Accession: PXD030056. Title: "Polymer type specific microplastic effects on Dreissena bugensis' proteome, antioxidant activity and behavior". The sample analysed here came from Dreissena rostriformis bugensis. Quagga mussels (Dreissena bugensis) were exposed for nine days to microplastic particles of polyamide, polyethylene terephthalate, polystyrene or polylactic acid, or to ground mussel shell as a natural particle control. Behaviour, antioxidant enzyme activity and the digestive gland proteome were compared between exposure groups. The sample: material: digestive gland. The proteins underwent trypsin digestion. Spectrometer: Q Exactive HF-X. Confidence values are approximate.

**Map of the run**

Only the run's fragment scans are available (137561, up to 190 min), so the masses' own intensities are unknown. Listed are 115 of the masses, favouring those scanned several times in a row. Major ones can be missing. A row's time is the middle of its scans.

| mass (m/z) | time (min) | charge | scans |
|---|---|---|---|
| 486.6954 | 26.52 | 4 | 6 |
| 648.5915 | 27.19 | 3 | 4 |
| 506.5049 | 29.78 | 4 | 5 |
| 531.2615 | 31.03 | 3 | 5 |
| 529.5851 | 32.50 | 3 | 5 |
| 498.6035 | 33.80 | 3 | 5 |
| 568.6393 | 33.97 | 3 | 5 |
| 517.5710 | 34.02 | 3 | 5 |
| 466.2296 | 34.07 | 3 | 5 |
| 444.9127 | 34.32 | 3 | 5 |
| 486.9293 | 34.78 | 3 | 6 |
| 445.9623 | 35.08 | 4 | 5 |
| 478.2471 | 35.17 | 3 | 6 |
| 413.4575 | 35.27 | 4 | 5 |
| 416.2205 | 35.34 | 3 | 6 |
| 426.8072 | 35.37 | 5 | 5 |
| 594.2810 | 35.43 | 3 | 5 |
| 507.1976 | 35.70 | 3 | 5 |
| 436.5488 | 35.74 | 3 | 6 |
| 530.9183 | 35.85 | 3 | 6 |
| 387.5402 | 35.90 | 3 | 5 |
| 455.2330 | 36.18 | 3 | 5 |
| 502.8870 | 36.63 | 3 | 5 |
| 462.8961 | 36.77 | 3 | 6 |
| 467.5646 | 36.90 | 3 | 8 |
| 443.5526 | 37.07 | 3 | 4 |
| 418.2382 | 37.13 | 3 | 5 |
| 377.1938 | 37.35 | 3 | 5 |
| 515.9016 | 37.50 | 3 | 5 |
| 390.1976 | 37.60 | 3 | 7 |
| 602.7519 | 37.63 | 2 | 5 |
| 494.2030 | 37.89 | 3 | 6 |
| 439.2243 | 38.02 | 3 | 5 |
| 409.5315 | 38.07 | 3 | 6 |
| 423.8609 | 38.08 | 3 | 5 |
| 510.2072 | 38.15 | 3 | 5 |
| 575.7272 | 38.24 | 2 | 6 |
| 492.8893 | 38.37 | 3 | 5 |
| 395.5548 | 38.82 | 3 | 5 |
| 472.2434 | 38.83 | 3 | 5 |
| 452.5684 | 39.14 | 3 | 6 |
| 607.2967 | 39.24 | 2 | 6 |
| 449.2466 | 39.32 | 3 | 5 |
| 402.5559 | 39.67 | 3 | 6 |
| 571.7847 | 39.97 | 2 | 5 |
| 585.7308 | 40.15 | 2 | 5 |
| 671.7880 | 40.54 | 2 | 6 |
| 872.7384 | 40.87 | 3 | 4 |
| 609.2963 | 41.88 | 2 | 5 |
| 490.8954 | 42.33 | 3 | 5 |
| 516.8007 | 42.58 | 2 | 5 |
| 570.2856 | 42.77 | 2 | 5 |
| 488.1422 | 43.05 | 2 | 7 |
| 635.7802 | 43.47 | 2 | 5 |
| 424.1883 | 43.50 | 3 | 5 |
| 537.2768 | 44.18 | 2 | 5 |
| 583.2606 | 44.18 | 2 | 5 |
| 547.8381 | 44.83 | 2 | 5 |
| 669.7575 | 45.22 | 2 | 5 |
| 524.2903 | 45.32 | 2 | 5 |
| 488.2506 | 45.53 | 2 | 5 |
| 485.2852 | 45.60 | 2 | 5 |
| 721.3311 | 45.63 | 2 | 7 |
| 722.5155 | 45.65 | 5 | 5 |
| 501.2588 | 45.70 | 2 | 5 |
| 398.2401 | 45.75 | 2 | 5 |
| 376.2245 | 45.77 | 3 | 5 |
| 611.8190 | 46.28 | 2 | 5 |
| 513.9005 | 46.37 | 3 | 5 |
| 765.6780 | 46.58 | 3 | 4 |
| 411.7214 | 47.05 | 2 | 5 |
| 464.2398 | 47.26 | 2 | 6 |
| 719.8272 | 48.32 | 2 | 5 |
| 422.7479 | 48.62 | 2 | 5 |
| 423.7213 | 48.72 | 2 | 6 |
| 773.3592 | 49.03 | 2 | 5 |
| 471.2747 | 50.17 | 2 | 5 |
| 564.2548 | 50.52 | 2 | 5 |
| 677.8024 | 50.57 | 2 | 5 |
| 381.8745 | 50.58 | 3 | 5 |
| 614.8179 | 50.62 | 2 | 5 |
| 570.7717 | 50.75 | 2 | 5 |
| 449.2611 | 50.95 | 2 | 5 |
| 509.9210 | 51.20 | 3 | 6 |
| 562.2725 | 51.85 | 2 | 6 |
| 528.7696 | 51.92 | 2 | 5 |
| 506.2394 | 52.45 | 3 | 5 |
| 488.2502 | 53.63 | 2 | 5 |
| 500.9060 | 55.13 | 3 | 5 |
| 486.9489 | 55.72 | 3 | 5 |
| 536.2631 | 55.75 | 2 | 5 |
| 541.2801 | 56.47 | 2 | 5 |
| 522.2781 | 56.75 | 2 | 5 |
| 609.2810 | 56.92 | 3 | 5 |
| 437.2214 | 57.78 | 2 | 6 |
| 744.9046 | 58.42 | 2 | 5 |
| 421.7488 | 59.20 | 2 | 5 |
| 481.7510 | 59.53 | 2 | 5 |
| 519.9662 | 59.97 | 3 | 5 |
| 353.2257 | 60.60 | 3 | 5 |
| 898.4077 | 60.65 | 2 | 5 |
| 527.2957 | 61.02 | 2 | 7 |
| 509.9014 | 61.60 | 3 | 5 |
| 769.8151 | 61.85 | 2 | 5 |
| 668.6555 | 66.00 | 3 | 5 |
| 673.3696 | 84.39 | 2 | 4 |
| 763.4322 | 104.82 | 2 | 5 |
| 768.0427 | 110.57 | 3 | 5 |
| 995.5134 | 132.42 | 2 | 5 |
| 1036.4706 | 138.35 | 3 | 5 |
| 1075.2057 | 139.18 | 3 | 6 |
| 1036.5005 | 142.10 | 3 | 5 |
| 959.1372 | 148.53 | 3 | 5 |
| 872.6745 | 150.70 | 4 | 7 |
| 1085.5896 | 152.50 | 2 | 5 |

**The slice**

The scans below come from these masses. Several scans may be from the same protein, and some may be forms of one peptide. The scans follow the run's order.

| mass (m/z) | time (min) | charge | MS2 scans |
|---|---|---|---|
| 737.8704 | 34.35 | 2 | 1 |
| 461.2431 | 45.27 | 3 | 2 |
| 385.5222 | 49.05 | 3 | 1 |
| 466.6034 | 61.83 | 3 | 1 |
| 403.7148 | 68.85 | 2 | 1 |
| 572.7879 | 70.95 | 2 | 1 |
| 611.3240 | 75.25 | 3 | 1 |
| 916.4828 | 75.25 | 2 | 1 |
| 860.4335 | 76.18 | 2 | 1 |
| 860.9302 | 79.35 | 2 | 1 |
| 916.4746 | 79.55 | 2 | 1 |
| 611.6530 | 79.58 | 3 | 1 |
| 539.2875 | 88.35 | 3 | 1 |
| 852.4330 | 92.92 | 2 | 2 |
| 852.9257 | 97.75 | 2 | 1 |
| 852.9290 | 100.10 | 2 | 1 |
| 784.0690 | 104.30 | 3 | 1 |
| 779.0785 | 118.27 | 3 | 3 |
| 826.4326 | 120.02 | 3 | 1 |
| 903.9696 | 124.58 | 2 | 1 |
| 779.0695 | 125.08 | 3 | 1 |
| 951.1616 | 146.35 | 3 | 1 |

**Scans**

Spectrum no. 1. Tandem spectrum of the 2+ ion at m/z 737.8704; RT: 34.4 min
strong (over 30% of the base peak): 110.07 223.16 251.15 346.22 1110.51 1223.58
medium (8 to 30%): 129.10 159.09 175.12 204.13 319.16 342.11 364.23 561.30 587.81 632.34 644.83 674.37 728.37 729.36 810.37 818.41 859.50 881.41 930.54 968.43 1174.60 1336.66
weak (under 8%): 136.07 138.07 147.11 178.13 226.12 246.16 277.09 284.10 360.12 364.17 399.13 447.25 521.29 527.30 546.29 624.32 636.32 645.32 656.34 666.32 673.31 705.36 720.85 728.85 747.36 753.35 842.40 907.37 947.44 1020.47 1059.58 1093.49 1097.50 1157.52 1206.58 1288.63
Peptide: WNDEAGKKEIER
Probability correct: 0.98
Peaks accounted for: y1 (175.12), y4 (546.29), y5 (674.37), y7 (859.50), y8 (930.54), y9 (1059.58), y10 (1174.60), y10++ (587.81), y11 (1288.63), y11++ (644.83), y9-H2O++ (521.29), y11-NH3++ (636.32), b2-NH3 (284.10), b3-NH3 (399.13), precursor-H2O++ (728.85), precursor-NH3++ (729.36), W immonium (159.09)
Likely co-fragmented peptide: HLIYEADANKDGK, 2+, precursor 737.37. Ions: y1 (147.11), y2 (204.13), b2 (251.15), y3 (319.16), b3 (364.23), y4 (447.25), b4 (527.30), y5 (561.30), y6 (632.34), b5 (656.34), y8 (818.41), b7 (842.40), y9 (947.44), y10 (1110.51), y11 (1223.58)

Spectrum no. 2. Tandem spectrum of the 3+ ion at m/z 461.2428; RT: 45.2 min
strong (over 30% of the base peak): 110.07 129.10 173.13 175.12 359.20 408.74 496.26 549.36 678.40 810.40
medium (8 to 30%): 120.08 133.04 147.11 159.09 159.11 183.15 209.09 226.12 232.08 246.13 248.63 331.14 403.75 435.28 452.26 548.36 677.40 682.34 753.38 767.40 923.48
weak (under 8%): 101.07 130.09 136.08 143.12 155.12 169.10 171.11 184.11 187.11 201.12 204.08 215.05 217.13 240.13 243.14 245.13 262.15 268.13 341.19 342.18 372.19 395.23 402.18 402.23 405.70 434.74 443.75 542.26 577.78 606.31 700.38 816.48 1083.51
Peptide: KVAC[Carbamidomethyl]IGAWHPSR
Probability correct: 0.99
Peaks accounted for: y1 (175.12), y2 (262.15), y3 (359.20), y4 (496.26), y4++ (248.63), y5 (682.34), y6 (753.38), y7 (810.40), y7++ (405.70), y8 (923.48), y9 (1083.51), y9++ (542.26), y10++ (577.78), b7 (700.38), y2-NH3 (245.13), y3-H2O (341.19), y3-NH3 (342.18), int VAC[Carbamidomethyl] (331.14), int AC[Carbamidomethyl]IG (402.18), H immonium (110.07), C(cam) immonium (133.04), W immonium (159.09)

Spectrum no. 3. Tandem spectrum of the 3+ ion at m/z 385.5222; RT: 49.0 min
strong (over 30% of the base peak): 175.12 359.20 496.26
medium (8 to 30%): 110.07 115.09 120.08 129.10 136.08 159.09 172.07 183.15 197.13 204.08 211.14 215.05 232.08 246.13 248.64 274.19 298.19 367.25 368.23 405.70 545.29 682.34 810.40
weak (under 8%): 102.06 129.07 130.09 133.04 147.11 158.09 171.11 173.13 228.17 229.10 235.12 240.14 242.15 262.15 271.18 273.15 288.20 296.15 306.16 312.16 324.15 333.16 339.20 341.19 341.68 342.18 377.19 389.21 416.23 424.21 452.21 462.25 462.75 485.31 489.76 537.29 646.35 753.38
Relative to scan 2, this peptide measures about 227.16 Da lighter. Recurring here: that scan's y2, y3, y4, y4++, y5, y6, y7 and y7++.
Peptide: AC[Carbamidomethyl]IGAWHPSR
Probability correct: 0.99
Peaks accounted for: y1 (175.12), y2 (262.15), y3 (359.20), y4 (496.26), y4++ (248.64), y5 (682.34), y5++ (341.68), y6 (753.38), y6++ (377.19), y7 (810.40), y7++ (405.70), y8++ (462.25), b2 (232.08), y1-NH3 (158.09), y3-H2O (341.19), y3-NH3 (342.18), y5-NH3++ (333.16), a2 (204.08), int GA (129.07), int IG (171.11), int HP (235.12), int IGA (242.15), int WH-CO (296.15), int WH (324.15), int GAWH (452.21), H immonium (110.07), C(cam) immonium (133.04), W immonium (159.09)

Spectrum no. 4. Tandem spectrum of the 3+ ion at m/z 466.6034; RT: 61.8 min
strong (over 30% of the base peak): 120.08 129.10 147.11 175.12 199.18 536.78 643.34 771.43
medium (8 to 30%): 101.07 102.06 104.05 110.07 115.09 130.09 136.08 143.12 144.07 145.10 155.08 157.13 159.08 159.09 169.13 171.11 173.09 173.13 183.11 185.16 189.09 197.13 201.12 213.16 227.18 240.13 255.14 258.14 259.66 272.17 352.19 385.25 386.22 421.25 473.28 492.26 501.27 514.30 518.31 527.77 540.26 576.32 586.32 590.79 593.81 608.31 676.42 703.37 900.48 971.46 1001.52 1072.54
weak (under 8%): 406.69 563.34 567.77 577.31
Peptide: unassigned

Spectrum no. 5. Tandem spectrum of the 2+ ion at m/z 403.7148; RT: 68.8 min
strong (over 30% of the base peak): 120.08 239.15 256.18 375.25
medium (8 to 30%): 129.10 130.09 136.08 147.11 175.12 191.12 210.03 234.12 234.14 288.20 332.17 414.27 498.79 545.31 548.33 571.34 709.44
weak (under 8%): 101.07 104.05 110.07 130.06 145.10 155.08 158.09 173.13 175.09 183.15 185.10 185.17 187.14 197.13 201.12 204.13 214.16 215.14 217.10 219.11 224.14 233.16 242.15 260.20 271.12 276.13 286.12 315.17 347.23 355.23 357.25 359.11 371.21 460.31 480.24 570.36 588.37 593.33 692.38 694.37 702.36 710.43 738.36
Peptide: NFMGPLK
Probability correct: 0.99
Peaks accounted for: y1 (147.11), y2 (260.20), y3 (357.25), y4 (414.27), y5 (545.31), y6 (692.38), y1-H2O (129.10), y1-NH3 (130.09), a2 (234.12), int MGP (286.12), M immonium (104.05), F immonium (120.08)

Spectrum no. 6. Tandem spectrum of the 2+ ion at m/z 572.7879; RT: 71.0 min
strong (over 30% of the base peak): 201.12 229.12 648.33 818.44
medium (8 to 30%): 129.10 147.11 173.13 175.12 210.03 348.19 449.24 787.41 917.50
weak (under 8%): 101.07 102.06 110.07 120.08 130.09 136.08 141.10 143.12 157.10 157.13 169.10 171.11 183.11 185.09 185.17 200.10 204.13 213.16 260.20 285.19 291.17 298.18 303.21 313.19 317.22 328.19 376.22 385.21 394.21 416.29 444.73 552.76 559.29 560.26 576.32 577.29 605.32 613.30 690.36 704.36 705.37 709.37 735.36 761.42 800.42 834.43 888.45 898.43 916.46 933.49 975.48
Peptide: DIEPNC[Carbamidomethyl]VGLK
Probability correct: 0.99
Peaks accounted for: y1 (147.11), y2 (260.20), y3 (317.22), y4 (416.29), y5 (576.32), y6 (690.36), y7 (787.41), y7++ (394.21), y8 (916.46), b2 (229.12), y1-H2O (129.10), y1-NH3 (130.09), y5-NH3 (559.29), a2 (201.12), E immonium (102.06)

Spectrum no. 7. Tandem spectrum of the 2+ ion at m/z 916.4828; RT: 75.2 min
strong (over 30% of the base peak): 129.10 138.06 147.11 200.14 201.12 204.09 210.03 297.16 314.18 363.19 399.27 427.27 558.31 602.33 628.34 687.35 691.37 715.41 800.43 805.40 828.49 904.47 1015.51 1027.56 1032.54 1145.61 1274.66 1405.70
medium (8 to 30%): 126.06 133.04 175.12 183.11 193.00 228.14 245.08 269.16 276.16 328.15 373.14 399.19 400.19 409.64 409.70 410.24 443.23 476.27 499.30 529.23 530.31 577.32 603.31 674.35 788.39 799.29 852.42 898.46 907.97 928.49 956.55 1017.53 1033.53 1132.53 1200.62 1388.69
Peptide: KANIMEIQVNGGTISEK
Probability correct: 0.99
Peaks accounted for: y1 (147.11), y2 (276.16), y3 (363.19), y4 (476.27), y5 (577.32), y7 (691.37), y8 (805.40), y9 (904.47), y10 (1032.54), y11 (1145.61), y12 (1274.66), y13 (1405.70), y16++ (852.42), b2 (200.14), b3 (314.18), b4 (427.27), b5 (558.31), b6 (687.35), b7 (800.43), b8 (928.49), b9 (1027.56), y1-H2O (129.10), y8-NH3 (788.39), y10-NH3 (1015.51), y13-NH3 (1388.69), b2-NH3 (183.11), b3-NH3 (297.16), b4-NH3 (410.24), a4 (399.27), precursor-NH3++ (907.97), int IS (201.12), int NI (228.14)

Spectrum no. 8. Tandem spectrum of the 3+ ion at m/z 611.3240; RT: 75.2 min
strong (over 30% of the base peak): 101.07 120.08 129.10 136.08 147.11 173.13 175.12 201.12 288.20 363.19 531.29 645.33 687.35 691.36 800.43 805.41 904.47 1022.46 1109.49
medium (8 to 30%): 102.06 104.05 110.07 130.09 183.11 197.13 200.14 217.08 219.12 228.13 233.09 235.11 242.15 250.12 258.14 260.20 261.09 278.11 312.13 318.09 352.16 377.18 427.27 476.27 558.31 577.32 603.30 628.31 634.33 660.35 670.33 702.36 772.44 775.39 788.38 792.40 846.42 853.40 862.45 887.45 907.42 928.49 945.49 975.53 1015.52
Same neutral mass as scan 7, at another charge and at about the same time. The peaks in common include that scan's b8, y1, y3, y4, y5, y7, y8 and y9.
Peptide: KANIMEIQVNGGTISEK
Probability correct: 0.99
Peaks accounted for: y1 (147.11), y3 (363.19), y4 (476.27), y5 (577.32), y6 (634.33), y7 (691.36), y8 (805.41), y9 (904.47), b2 (200.14), b4 (427.27), b5 (558.31), b6 (687.35), b7 (800.43), b8 (928.49), y1-H2O (129.10), y1-NH3 (130.09), y2-H2O (258.14), y8-NH3 (788.38), y9-NH3 (887.45), b2-NH3 (183.11), b6-NH3 (670.33), a7 (772.44), Q immonium (101.07), E immonium (102.06), M immonium (104.05)

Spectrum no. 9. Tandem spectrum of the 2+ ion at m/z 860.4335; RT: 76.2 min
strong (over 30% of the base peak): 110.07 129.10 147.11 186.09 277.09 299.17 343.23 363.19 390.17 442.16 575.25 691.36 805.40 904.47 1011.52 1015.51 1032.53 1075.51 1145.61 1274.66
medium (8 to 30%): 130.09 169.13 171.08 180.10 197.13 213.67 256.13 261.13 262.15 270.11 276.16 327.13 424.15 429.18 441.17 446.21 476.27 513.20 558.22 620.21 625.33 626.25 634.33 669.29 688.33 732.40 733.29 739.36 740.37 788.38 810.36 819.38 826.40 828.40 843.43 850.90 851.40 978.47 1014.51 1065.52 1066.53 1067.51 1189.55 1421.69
Compared with scan 8, the neutral mass is about 112.10 Da lighter. The peaks in common include scan 8's y1, y3, y4, y6, y7, y8 and y9. Moved by the same mass: that scan's b5 to 446.21 (b4 here), b6 to 575.25 (b5 here), b7 to 688.33 (b6 here).
Peptide: ANIM[Oxidation]EIQVNGGTISEK
Probability correct: 0.99
Peaks accounted for: y1 (147.11), y2 (276.16), y3 (363.19), y4 (476.27), y6 (634.33), y7 (691.36), y8 (805.40), y9 (904.47), y10 (1032.53), y11 (1145.61), y12 (1274.66), y13 (1421.69), b2 (186.09), b3 (299.17), b4 (446.21), b5 (575.25), b6 (688.33), y1-H2O (129.10), y1-NH3 (130.09), y8-NH3 (788.38), y10-H2O (1014.51), y10-NH3 (1015.51), b4-NH3 (429.18), b5-NH3 (558.22), int IM[Oxidation] (261.13), int M[Oxidation]E (277.09), int IM[Oxidation]E (390.17)

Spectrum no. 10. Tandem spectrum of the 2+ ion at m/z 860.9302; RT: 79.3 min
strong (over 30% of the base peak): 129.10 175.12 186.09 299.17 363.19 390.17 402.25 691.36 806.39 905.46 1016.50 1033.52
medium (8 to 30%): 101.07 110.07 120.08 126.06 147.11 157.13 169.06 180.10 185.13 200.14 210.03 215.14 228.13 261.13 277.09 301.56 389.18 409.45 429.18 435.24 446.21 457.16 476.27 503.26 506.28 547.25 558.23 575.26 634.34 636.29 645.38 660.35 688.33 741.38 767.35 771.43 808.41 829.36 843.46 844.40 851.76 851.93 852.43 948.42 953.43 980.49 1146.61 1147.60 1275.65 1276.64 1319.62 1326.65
Against scan 9, this peptide measures about 0.99 Da heavier. Shared peaks include that scan's b4, b5, b6, y1, y3, y4, y6 and y7. Shifted by that mass: scan 9's y8 to 806.39, y9 to 905.46, y10 to 1033.52, y11 to 1146.61, y12 to 1275.65.
Peptide: ANIM[Oxidation]EIQVN[Deamidated]GGTISEK
Probability correct: 0.90
Peaks accounted for: y1 (147.11), y3 (363.19), y4 (476.27), y6 (634.34), y7 (691.36), y8 (806.39), y9 (905.46), y10 (1033.52), y11 (1146.61), y12 (1275.65), b2 (186.09), b3 (299.17), b4 (446.21), b5 (575.26), b6 (688.33), y1-H2O (129.10), y10-NH3 (1016.50), b2-NH3 (169.06), b4-NH3 (429.18), b5-NH3 (558.23), a5 (547.25), precursor-H2O++ (851.93), int NI-CO (200.14), int TI (215.14), int NI (228.13), int IM[Oxidation] (261.13), int M[Oxidation]E (277.09), int IM[Oxidation]E (390.17), Q immonium (101.07)

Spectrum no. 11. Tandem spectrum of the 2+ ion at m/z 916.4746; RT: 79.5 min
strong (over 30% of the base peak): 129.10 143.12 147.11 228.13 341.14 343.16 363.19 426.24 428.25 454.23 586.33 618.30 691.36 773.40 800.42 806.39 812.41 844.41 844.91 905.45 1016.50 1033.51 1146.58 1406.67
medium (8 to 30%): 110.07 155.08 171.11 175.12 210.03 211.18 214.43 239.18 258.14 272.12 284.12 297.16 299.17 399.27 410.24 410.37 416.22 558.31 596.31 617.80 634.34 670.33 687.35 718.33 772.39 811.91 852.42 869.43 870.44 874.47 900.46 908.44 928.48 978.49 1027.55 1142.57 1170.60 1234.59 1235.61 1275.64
The same neutral mass as scan 8, at another charge, but 4 min later. The peaks in common include that scan's b5, b6, b7, b8, y1, y3, y6 and y7.
Peptide: KANIMEIQVNGGTISEK
Probability correct: 0.90
Peaks accounted for: y1 (147.11), y3 (363.19), y6 (634.34), y7 (691.36), y16++ (852.42), b5 (558.31), b6 (687.35), b7 (800.42), b8 (928.48), b9 (1027.55), y1-H2O (129.10), y2-H2O (258.14), b3-NH3 (297.16), b4-NH3 (410.24), b6-NH3 (670.33), int ANI (299.17)

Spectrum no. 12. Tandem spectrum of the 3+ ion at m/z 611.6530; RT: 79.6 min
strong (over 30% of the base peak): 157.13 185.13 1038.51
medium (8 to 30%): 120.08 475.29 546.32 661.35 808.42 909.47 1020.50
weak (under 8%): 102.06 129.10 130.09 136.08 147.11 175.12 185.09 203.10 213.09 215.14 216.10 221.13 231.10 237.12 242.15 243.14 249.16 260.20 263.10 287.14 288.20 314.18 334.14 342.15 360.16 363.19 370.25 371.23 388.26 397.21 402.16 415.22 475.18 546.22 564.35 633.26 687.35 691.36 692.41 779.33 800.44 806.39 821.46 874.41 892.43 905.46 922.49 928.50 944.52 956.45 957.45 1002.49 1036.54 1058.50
Compared with scan 7, this peptide measures about 0.99 Da heavier. Shared peaks include that scan's b3, b6, b7, b8, y1, y3 and y7. Moved by the same mass: that scan's y8 to 806.39, y9 to 905.46.
Peptide: KANIMEIQVN[Deamidated]GGTISEK
Probability correct: 0.75
Could also be: another sequence or form (confidence 0.25)
Peaks accounted for: y1 (147.11), y3 (363.19), y7 (691.36), y8 (806.39), y9 (905.46), b3 (314.18), b6 (687.35), b7 (800.44), b8 (928.50), y1-H2O (129.10), y1-NH3 (130.09), E immonium (102.06)

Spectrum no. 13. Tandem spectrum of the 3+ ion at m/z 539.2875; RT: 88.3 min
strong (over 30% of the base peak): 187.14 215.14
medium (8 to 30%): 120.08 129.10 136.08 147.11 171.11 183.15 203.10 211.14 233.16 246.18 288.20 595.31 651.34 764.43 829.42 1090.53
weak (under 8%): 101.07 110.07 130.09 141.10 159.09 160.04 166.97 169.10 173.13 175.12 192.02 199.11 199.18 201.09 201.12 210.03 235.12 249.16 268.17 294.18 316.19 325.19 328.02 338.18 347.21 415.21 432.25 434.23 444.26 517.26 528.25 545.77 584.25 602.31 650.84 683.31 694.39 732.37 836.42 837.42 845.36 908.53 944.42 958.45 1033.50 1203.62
Peptide: TITPLGGFPHYGEVK
Probability correct: 0.99
Peaks accounted for: y1 (147.11), y2 (246.18), y4 (432.25), y5 (595.31), y6 (732.37), y7 (829.42), y7++ (415.21), y9 (1033.50), y9++ (517.26), y10 (1090.53), y10++ (545.77), y11 (1203.62), y11++ (602.31), y12++ (650.84), y12+++ (434.23), b2 (215.14), b3 (316.19), y1-H2O (129.10), y1-NH3 (130.09), a2 (187.14), int LG (171.11), int PL-CO (183.15), int TP (199.11), int PL (211.14), int PH (235.12), int PLG (268.17), int PLGG (325.19), int PHYGE (584.25), int PHYGEV (683.31), H immonium (110.07), F immonium (120.08), Y immonium (136.08)

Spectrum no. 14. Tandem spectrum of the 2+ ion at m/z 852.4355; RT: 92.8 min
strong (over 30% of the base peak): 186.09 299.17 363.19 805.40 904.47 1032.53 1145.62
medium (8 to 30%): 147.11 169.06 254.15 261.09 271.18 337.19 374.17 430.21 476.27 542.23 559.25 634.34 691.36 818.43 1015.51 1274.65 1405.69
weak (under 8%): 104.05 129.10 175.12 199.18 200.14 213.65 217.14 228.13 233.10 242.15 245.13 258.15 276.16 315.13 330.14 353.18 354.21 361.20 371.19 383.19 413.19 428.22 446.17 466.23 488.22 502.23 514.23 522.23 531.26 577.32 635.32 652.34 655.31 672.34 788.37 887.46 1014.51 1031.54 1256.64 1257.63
Against scan 9, the neutral mass is about 16.00 Da lighter. Recurring here: that scan's y4, y6, y7, y8, y9, y10, y11 and y12. Moved by the same mass: scan 9's b4 to 430.21, b5 to 559.25, b6 to 672.34, y13 to 1405.69.
Peptide: ANIMEIQVNGGTISEK
Probability correct: 0.99
Peaks accounted for: y1 (147.11), y2 (276.16), y3 (363.19), y4 (476.27), y5 (577.32), y6 (634.34), y7 (691.36), y8 (805.40), y9 (904.47), y10 (1032.53), y11 (1145.62), y12 (1274.65), y13 (1405.69), b2 (186.09), b3 (299.17), b4 (430.21), b5 (559.25), b6 (672.34), y1-H2O (129.10), y2-H2O (258.15), y8-NH3 (788.37), y10-H2O (1014.51), y10-NH3 (1015.51), y12-H2O (1256.64), y12-NH3 (1257.63), b2-NH3 (169.06), b4-NH3 (413.19), b5-NH3 (542.23), b6-NH3 (655.31), a3 (271.18), a5 (531.26), int NI-CO (200.14), int IM-CO (217.14), int NI (228.13), int ME-CO (233.10), int IQ (242.15), int IM (245.13), int ME (261.09), int NGGT (330.14), int EIQ-H2O (353.18), int EIQ (371.19), int IME (374.17), int MEIQ (502.23), M immonium (104.05)

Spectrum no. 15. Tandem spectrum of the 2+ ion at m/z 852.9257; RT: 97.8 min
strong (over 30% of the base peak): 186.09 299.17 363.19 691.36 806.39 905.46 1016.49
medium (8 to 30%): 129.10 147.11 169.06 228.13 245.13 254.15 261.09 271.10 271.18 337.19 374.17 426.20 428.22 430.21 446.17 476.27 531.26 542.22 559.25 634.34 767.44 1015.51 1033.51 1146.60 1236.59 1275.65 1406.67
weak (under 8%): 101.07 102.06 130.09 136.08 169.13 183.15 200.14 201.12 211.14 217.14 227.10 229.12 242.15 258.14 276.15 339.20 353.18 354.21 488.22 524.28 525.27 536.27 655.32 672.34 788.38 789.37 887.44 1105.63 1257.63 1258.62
Against scan 14, this peptide measures about 0.98 Da heavier. Recurring here: that scan's b5, b6, y1, y2, y3, y4, y6 and y7. Moved by the same mass: scan 14's y8 to 806.39, y9 to 905.46, y10 to 1033.51, y11 to 1146.60, y12 to 1275.65.
Peptide: ANIMEIQVN[Deamidated]GGTISEK
Probability correct: 0.99
Peaks accounted for: y1 (147.11), y2 (276.15), y3 (363.19), y4 (476.27), y6 (634.34), y7 (691.36), y8 (806.39), y9 (905.46), y10 (1033.51), y11 (1146.60), y12 (1275.65), y13 (1406.67), b2 (186.09), b3 (299.17), b4 (430.21), b5 (559.25), b6 (672.34), y1-H2O (129.10), y1-NH3 (130.09), y2-H2O (258.14), y8-H2O (788.38), y9-H2O (887.44), y10-H2O (1015.51), y10-NH3 (1016.49), y12-H2O (1257.63), y12-NH3 (1258.62), b2-NH3 (169.06), b5-NH3 (542.22), b6-NH3 (655.32), a3 (271.18), a5 (531.26), int NI-CO (200.14), int IS (201.12), int IM-CO (217.14), int NI (228.13), int IQ (242.15), int IM (245.13), int ME (261.09), int IME (374.17), int NIME (488.22), Q immonium (101.07), E immonium (102.06)

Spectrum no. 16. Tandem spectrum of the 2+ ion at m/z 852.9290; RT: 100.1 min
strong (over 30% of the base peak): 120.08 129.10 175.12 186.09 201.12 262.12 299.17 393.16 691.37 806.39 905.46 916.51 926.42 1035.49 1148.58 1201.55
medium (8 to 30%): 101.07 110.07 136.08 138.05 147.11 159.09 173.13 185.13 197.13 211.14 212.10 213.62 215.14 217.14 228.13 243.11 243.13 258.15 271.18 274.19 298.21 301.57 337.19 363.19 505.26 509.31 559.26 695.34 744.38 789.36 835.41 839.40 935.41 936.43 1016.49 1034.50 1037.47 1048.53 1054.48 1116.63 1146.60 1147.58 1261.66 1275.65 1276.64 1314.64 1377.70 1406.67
Same precursor as scan 15, but 2 min later. Recurring here: scan 15's y1, y3, y7, y8, y9, y11, y12 and y13.
Peptide: ANIMEIQVN[Deamidated]GGTISEK
Probability correct: 0.99
Peaks accounted for: y1 (147.11), y3 (363.19), y7 (691.37), y8 (806.39), y9 (905.46), y11 (1146.60), y12 (1275.65), y13 (1406.67), b2 (186.09), b3 (299.17), b5 (559.26), y1-H2O (129.10), y2-H2O (258.15), y8-NH3 (789.36), y10-NH3 (1016.49), y13-NH3++ (695.34), b10-NH3 (1054.48), a3 (271.18), Q immonium (101.07)

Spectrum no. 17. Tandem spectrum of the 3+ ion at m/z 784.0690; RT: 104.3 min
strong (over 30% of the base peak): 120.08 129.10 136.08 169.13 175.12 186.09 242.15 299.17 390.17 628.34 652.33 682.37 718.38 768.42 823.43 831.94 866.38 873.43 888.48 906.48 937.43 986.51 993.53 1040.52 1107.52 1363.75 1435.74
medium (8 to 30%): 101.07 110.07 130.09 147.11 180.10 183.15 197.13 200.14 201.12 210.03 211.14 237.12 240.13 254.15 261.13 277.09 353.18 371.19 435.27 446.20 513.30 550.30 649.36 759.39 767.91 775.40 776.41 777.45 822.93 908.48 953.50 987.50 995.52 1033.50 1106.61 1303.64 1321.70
Compared with scan 9, this peptide measures about 630.33 Da heavier. Shared peaks include scan 9's b2, b3 and b4. Moved by the same mass: scan 9's y1 to 777.45 (y6 here), y3 to 993.53 (y8 here), y4 to 1106.61 (y9 here), y7 to 1321.70 (y12 here), y8 to 1435.74 (y13 here).
Peptide: ANIM[Oxidation]EIQVNGGTISEKVDFIR
Probability correct: 0.90
Peaks accounted for: y1 (175.12), y3 (435.27), y4 (550.30), y5 (649.36), y6 (777.45), y8 (993.53), y9 (1106.61), y12 (1321.70), y13 (1435.74), y13++ (718.38), y14++ (767.91), y15++ (831.94), y16++ (888.48), b2 (186.09), b3 (299.17), b4 (446.20), y14-NH3++ (759.39), y15-H2O++ (822.93), y15-NH3++ (823.43), int EIQ-H2O (353.18), int EIQ (371.19), int IM[Oxidation]E (390.17), Q immonium (101.07), F immonium (120.08), y14++ iso1 (768.42)

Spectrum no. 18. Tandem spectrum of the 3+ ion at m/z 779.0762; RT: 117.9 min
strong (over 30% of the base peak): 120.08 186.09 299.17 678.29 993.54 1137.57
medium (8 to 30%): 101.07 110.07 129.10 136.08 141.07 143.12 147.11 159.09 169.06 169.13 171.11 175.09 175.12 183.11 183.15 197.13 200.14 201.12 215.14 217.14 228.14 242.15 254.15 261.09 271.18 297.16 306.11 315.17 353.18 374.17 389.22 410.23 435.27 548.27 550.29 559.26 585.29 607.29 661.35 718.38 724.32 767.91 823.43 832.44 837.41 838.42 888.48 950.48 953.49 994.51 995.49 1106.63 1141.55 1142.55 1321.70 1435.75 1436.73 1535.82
Peptide: ANIMEIQVNGGTISEKVDFIR isolated at M+1
Probability correct: 0.98
Peaks accounted for: y1 (175.12), y3 (435.27), y4 (550.29), y8 (993.54), y9 (1106.63), y12 (1321.70), y12++ (661.35), y13 (1435.75), y13++ (718.38), y14++ (767.91), y16++ (888.48), b2 (186.09), b3 (299.17), b5 (559.26), b18++ (950.48), y15-NH3++ (823.43), b2-NH3 (169.06), b9-H2O (995.49), a3 (271.18), int IS-H2O (183.11), int TI-H2O (197.13), int NI-CO (200.14), int IS (201.12), int TI (215.14), int NI (228.14), int IQ (242.15), int ME (261.09), int IME (374.17), Q immonium (101.07), F immonium (120.08)

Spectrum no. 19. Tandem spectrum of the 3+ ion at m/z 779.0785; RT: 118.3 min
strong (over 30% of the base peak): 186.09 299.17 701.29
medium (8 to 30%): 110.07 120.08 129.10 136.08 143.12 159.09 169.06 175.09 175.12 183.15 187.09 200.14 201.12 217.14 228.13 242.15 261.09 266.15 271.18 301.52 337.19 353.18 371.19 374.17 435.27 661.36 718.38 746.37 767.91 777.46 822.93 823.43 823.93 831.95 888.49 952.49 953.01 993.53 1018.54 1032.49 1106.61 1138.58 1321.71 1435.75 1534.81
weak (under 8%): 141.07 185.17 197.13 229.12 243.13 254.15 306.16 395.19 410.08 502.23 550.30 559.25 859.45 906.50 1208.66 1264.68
Peptide: ANIMEIQVNGGTISEKVDFIR isolated at M+1
Probability correct: 0.99
Peaks accounted for: y1 (175.12), y3 (435.27), y4 (550.30), y6 (777.46), y7 (906.50), y8 (993.53), y9 (1106.61), y11 (1264.68), y12 (1321.71), y12++ (661.36), y13 (1435.75), y13++ (718.38), y14 (1534.81), y14++ (767.91), y15++ (831.95), y16++ (888.49), y17++ (953.01), y18++ (1018.54), b2 (186.09), b3 (299.17), b5 (559.25), y15-H2O++ (822.93), y15-NH3++ (823.43), b2-NH3 (169.06), a3 (271.18), int NI-CO (200.14), int IS (201.12), int NI (228.13), int IQ (242.15), int EI (243.13), int ME (261.09), int EIQ-H2O (353.18), int EIQ (371.19), int IME (374.17), int MEIQ (502.23), F immonium (120.08), b2 iso1 (187.09), y15-NH3++ iso1 (823.93)

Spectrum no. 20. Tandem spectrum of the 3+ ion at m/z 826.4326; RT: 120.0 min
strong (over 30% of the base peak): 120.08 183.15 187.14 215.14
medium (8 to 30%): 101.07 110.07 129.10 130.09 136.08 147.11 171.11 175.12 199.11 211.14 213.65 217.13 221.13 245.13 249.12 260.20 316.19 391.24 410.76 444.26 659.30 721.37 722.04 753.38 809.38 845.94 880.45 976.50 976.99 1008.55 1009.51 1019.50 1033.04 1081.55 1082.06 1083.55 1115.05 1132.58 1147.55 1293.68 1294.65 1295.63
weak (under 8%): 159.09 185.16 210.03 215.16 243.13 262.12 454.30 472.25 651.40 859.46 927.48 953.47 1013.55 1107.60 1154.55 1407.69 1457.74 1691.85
Relative to scan 13, this peptide measures about 861.44 Da heavier. Shared peaks include that scan's b2, b3 and y1. Moved by the same mass, divided by the ion's charge: that scan's y4 to 1293.68 (y11 here), y7++ to 845.94 (y14++ here), y10++ to 976.50 (y17++ here), y11++ to 1033.04 (y18++ here), y12++ to 1081.55 (y19++ here).
Peptide: TITPLGGFPHYGEVKNDFLMIK
Probability correct: 0.99
Peaks accounted for: y1 (147.11), y2 (260.20), y3 (391.24), y5 (651.40), y7 (880.45), y8 (1008.55), y11 (1293.68), y14++ (845.94), y17++ (976.50), y18++ (1033.04), y19++ (1081.55), b2 (215.14), b3 (316.19), y1-H2O (129.10), y1-NH3 (130.09), a2 (187.14), int LG (171.11), int PL-CO (183.15), int TP (199.11), int PL (211.14), int FP-CO (217.13), int FP (245.13), int GGF (262.12), H immonium (110.07), F immonium (120.08), Y immonium (136.08)

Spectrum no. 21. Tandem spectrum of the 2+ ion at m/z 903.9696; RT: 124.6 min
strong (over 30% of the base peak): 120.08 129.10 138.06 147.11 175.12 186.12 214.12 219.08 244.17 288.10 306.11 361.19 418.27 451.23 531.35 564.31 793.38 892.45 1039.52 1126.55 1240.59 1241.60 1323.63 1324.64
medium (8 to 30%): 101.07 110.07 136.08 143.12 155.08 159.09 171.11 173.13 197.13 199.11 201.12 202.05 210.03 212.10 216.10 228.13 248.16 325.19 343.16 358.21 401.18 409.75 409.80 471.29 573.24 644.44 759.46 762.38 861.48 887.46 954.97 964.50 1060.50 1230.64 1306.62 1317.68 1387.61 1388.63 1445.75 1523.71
Peptide: NVFSQDENIDIIGITK isolated at M+1
Probability correct: 0.99
Peaks accounted for: y1 (147.11), y2 (248.16), y4 (418.27), y5 (531.35), y6 (644.44), y7 (759.46), y13 (1445.75), b2 (214.12), b3 (361.19), y1-H2O (129.10), a2 (186.12), int NID (343.16), Q immonium (101.07), F immonium (120.08)

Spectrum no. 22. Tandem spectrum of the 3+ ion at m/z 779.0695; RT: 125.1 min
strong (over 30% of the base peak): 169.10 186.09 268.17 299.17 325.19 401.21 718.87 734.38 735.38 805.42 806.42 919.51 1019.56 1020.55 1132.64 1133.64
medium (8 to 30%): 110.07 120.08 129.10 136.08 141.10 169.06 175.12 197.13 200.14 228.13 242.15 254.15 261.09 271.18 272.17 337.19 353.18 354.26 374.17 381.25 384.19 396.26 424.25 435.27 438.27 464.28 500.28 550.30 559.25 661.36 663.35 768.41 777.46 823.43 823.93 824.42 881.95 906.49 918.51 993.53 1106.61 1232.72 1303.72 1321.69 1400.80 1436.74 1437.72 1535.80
Against scan 16, the neutral mass is about 630.34 Da heavier. Recurring here: scan 16's b2, b3 and b5. Shifted by that mass: scan 16's y1 to 777.46 (y6 here), y3 to 993.53 (y8 here), y7 to 1321.69 (y12 here), y8 to 1436.74 (y13 here), y9 to 1535.80 (y14 here).
Peptide: ANIMEIQVN[Deamidated]GGTISEKVDFIR
Probability correct: 0.99
Peaks accounted for: y1 (175.12), y3 (435.27), y4 (550.30), y5++ (325.19), y6 (777.46), y7 (906.49), y8 (993.53), y9 (1106.61), y12 (1321.69), y12++ (661.36), y13 (1436.74), y13++ (718.87), y14 (1535.80), y14++ (768.41), b2 (186.09), b3 (299.17), b5 (559.25), y15-H2O++ (823.43), y15-NH3++ (823.93), b2-NH3 (169.06), a3 (271.18), int IME (374.17), F immonium (120.08)

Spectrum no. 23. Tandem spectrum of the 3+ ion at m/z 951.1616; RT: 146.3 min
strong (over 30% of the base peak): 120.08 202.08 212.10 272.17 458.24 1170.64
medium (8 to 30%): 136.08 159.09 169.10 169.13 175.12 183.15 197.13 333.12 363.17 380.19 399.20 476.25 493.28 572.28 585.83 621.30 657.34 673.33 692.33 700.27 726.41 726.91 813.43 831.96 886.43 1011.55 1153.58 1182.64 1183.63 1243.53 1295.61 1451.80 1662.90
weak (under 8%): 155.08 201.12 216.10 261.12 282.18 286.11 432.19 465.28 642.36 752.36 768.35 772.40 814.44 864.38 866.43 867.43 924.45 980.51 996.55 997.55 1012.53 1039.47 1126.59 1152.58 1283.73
Peptide: SNMVNGNIYPVPNPALPFLGVHFTPR
Probability correct: 0.90
Peaks accounted for: y1 (175.12), y2 (272.17), y5 (657.34), y7 (813.43), y10 (1170.64), y10++ (585.83), y11 (1283.73), y11++ (642.36), y13 (1451.80), y13++ (726.41), y15 (1662.90), y15++ (831.96), y18++ (1011.55), b2 (202.08), b3 (333.12), b4 (432.19), b7-NH3 (700.27), int PA (169.10), int PV-CO (169.13), int PV (197.13), int PN (212.10), int YP (261.12), int PAL (282.18), int NGN (286.11), int PNPA (380.19), int NGNI (399.20), int PNPAL (493.28), F immonium (120.08), Y immonium (136.08), y13++ iso1 (726.91)

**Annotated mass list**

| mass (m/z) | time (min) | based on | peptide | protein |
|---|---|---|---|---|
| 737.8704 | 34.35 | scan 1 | WNDEAGKKEIER | Ribosomal protein L3 (A0A9D4LP06) |
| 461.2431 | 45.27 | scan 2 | KVAC[Carbamidomethyl]IGAWHPSR | Ribosomal protein L3 (A0A9D4LP06) |
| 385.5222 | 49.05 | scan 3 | AC[Carbamidomethyl]IGAWHPSR | Ribosomal protein L3 (A0A9D4LP06) |
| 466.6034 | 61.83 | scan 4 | unassigned | - |
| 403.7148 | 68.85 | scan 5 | NFMGPLK | Ribosomal protein L3 (A0A9D4LP06) |
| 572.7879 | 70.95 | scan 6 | DIEPNC[Carbamidomethyl]VGLK | L-2-hydroxyglutarate dehydrogenase, mitochondrial (A0A9D4KSA3) |
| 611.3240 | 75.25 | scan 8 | KANIMEIQVNGGTISEK | Ribosomal protein L3 (A0A9D4LP06) |
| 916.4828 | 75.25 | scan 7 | KANIMEIQVNGGTISEK | Ribosomal protein L3 (A0A9D4LP06) |
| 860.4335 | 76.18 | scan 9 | ANIM[Oxidation]EIQVNGGTISEK | Ribosomal protein L3 (A0A9D4LP06) |
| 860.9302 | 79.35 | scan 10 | ANIM[Oxidation]EIQVN[Deamidated]GGTISEK | Ribosomal protein L3 (A0A9D4LP06) |
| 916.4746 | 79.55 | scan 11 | KANIMEIQVNGGTISEK | Ribosomal protein L3 (A0A9D4LP06) |
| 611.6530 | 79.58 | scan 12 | KANIMEIQVN[Deamidated]GGTISEK (uncertain) | Ribosomal protein L3 (A0A9D4LP06), if the peptide is right |
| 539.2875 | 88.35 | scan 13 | TITPLGGFPHYGEVK | Ribosomal protein L3 (A0A9D4LP06) |
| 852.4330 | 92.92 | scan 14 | ANIMEIQVNGGTISEK | Ribosomal protein L3 (A0A9D4LP06) |
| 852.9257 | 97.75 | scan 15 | ANIMEIQVN[Deamidated]GGTISEK | Ribosomal protein L3 (A0A9D4LP06) |
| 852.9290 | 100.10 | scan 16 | ANIMEIQVN[Deamidated]GGTISEK | Ribosomal protein L3 (A0A9D4LP06) |
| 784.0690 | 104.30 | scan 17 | ANIM[Oxidation]EIQVNGGTISEKVDFIR | Ribosomal protein L3 (A0A9D4LP06) |
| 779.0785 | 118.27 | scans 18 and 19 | ANIMEIQVNGGTISEKVDFIR isolated at M+1 | Ribosomal protein L3 (A0A9D4LP06) |
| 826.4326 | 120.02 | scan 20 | TITPLGGFPHYGEVKNDFLMIK | Ribosomal protein L3 (A0A9D4LP06) |
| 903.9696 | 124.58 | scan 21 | NVFSQDENIDIIGITK isolated at M+1 | Ribosomal protein L3 (A0A9D4LP06) |
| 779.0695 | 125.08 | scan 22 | ANIMEIQVN[Deamidated]GGTISEKVDFIR | Ribosomal protein L3 (A0A9D4LP06) |
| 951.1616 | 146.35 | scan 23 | SNMVNGNIYPVPNPALPFLGVHFTPR | L-2-hydroxyglutarate dehydrogenase, mitochondrial (A0A9D4KSA3) |

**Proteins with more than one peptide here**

- Scans 1, 2, 3, 5, 7, 8, 9, 10, 11, 13, 14, 15, 16, 17, 18, 19, 20, 21 and 22: 10 peptides of Ribosomal protein L3 (DPMN_024036, A0A9D4LP06, Dreissena polymorpha). These scans cover residues 137-148, 177-198, 209-224, 250-261, 313-334 and 387-393 of its 403 residues. Scan 12 may belong here too.
- Scans 6 and 23: 2 peptides of L-2-hydroxyglutarate dehydrogenase, mitochondrial (DPMN_087050, A0A9D4KSA3, Dreissena polymorpha). These scans cover residues 169-178 and 290-315 of its 460 residues.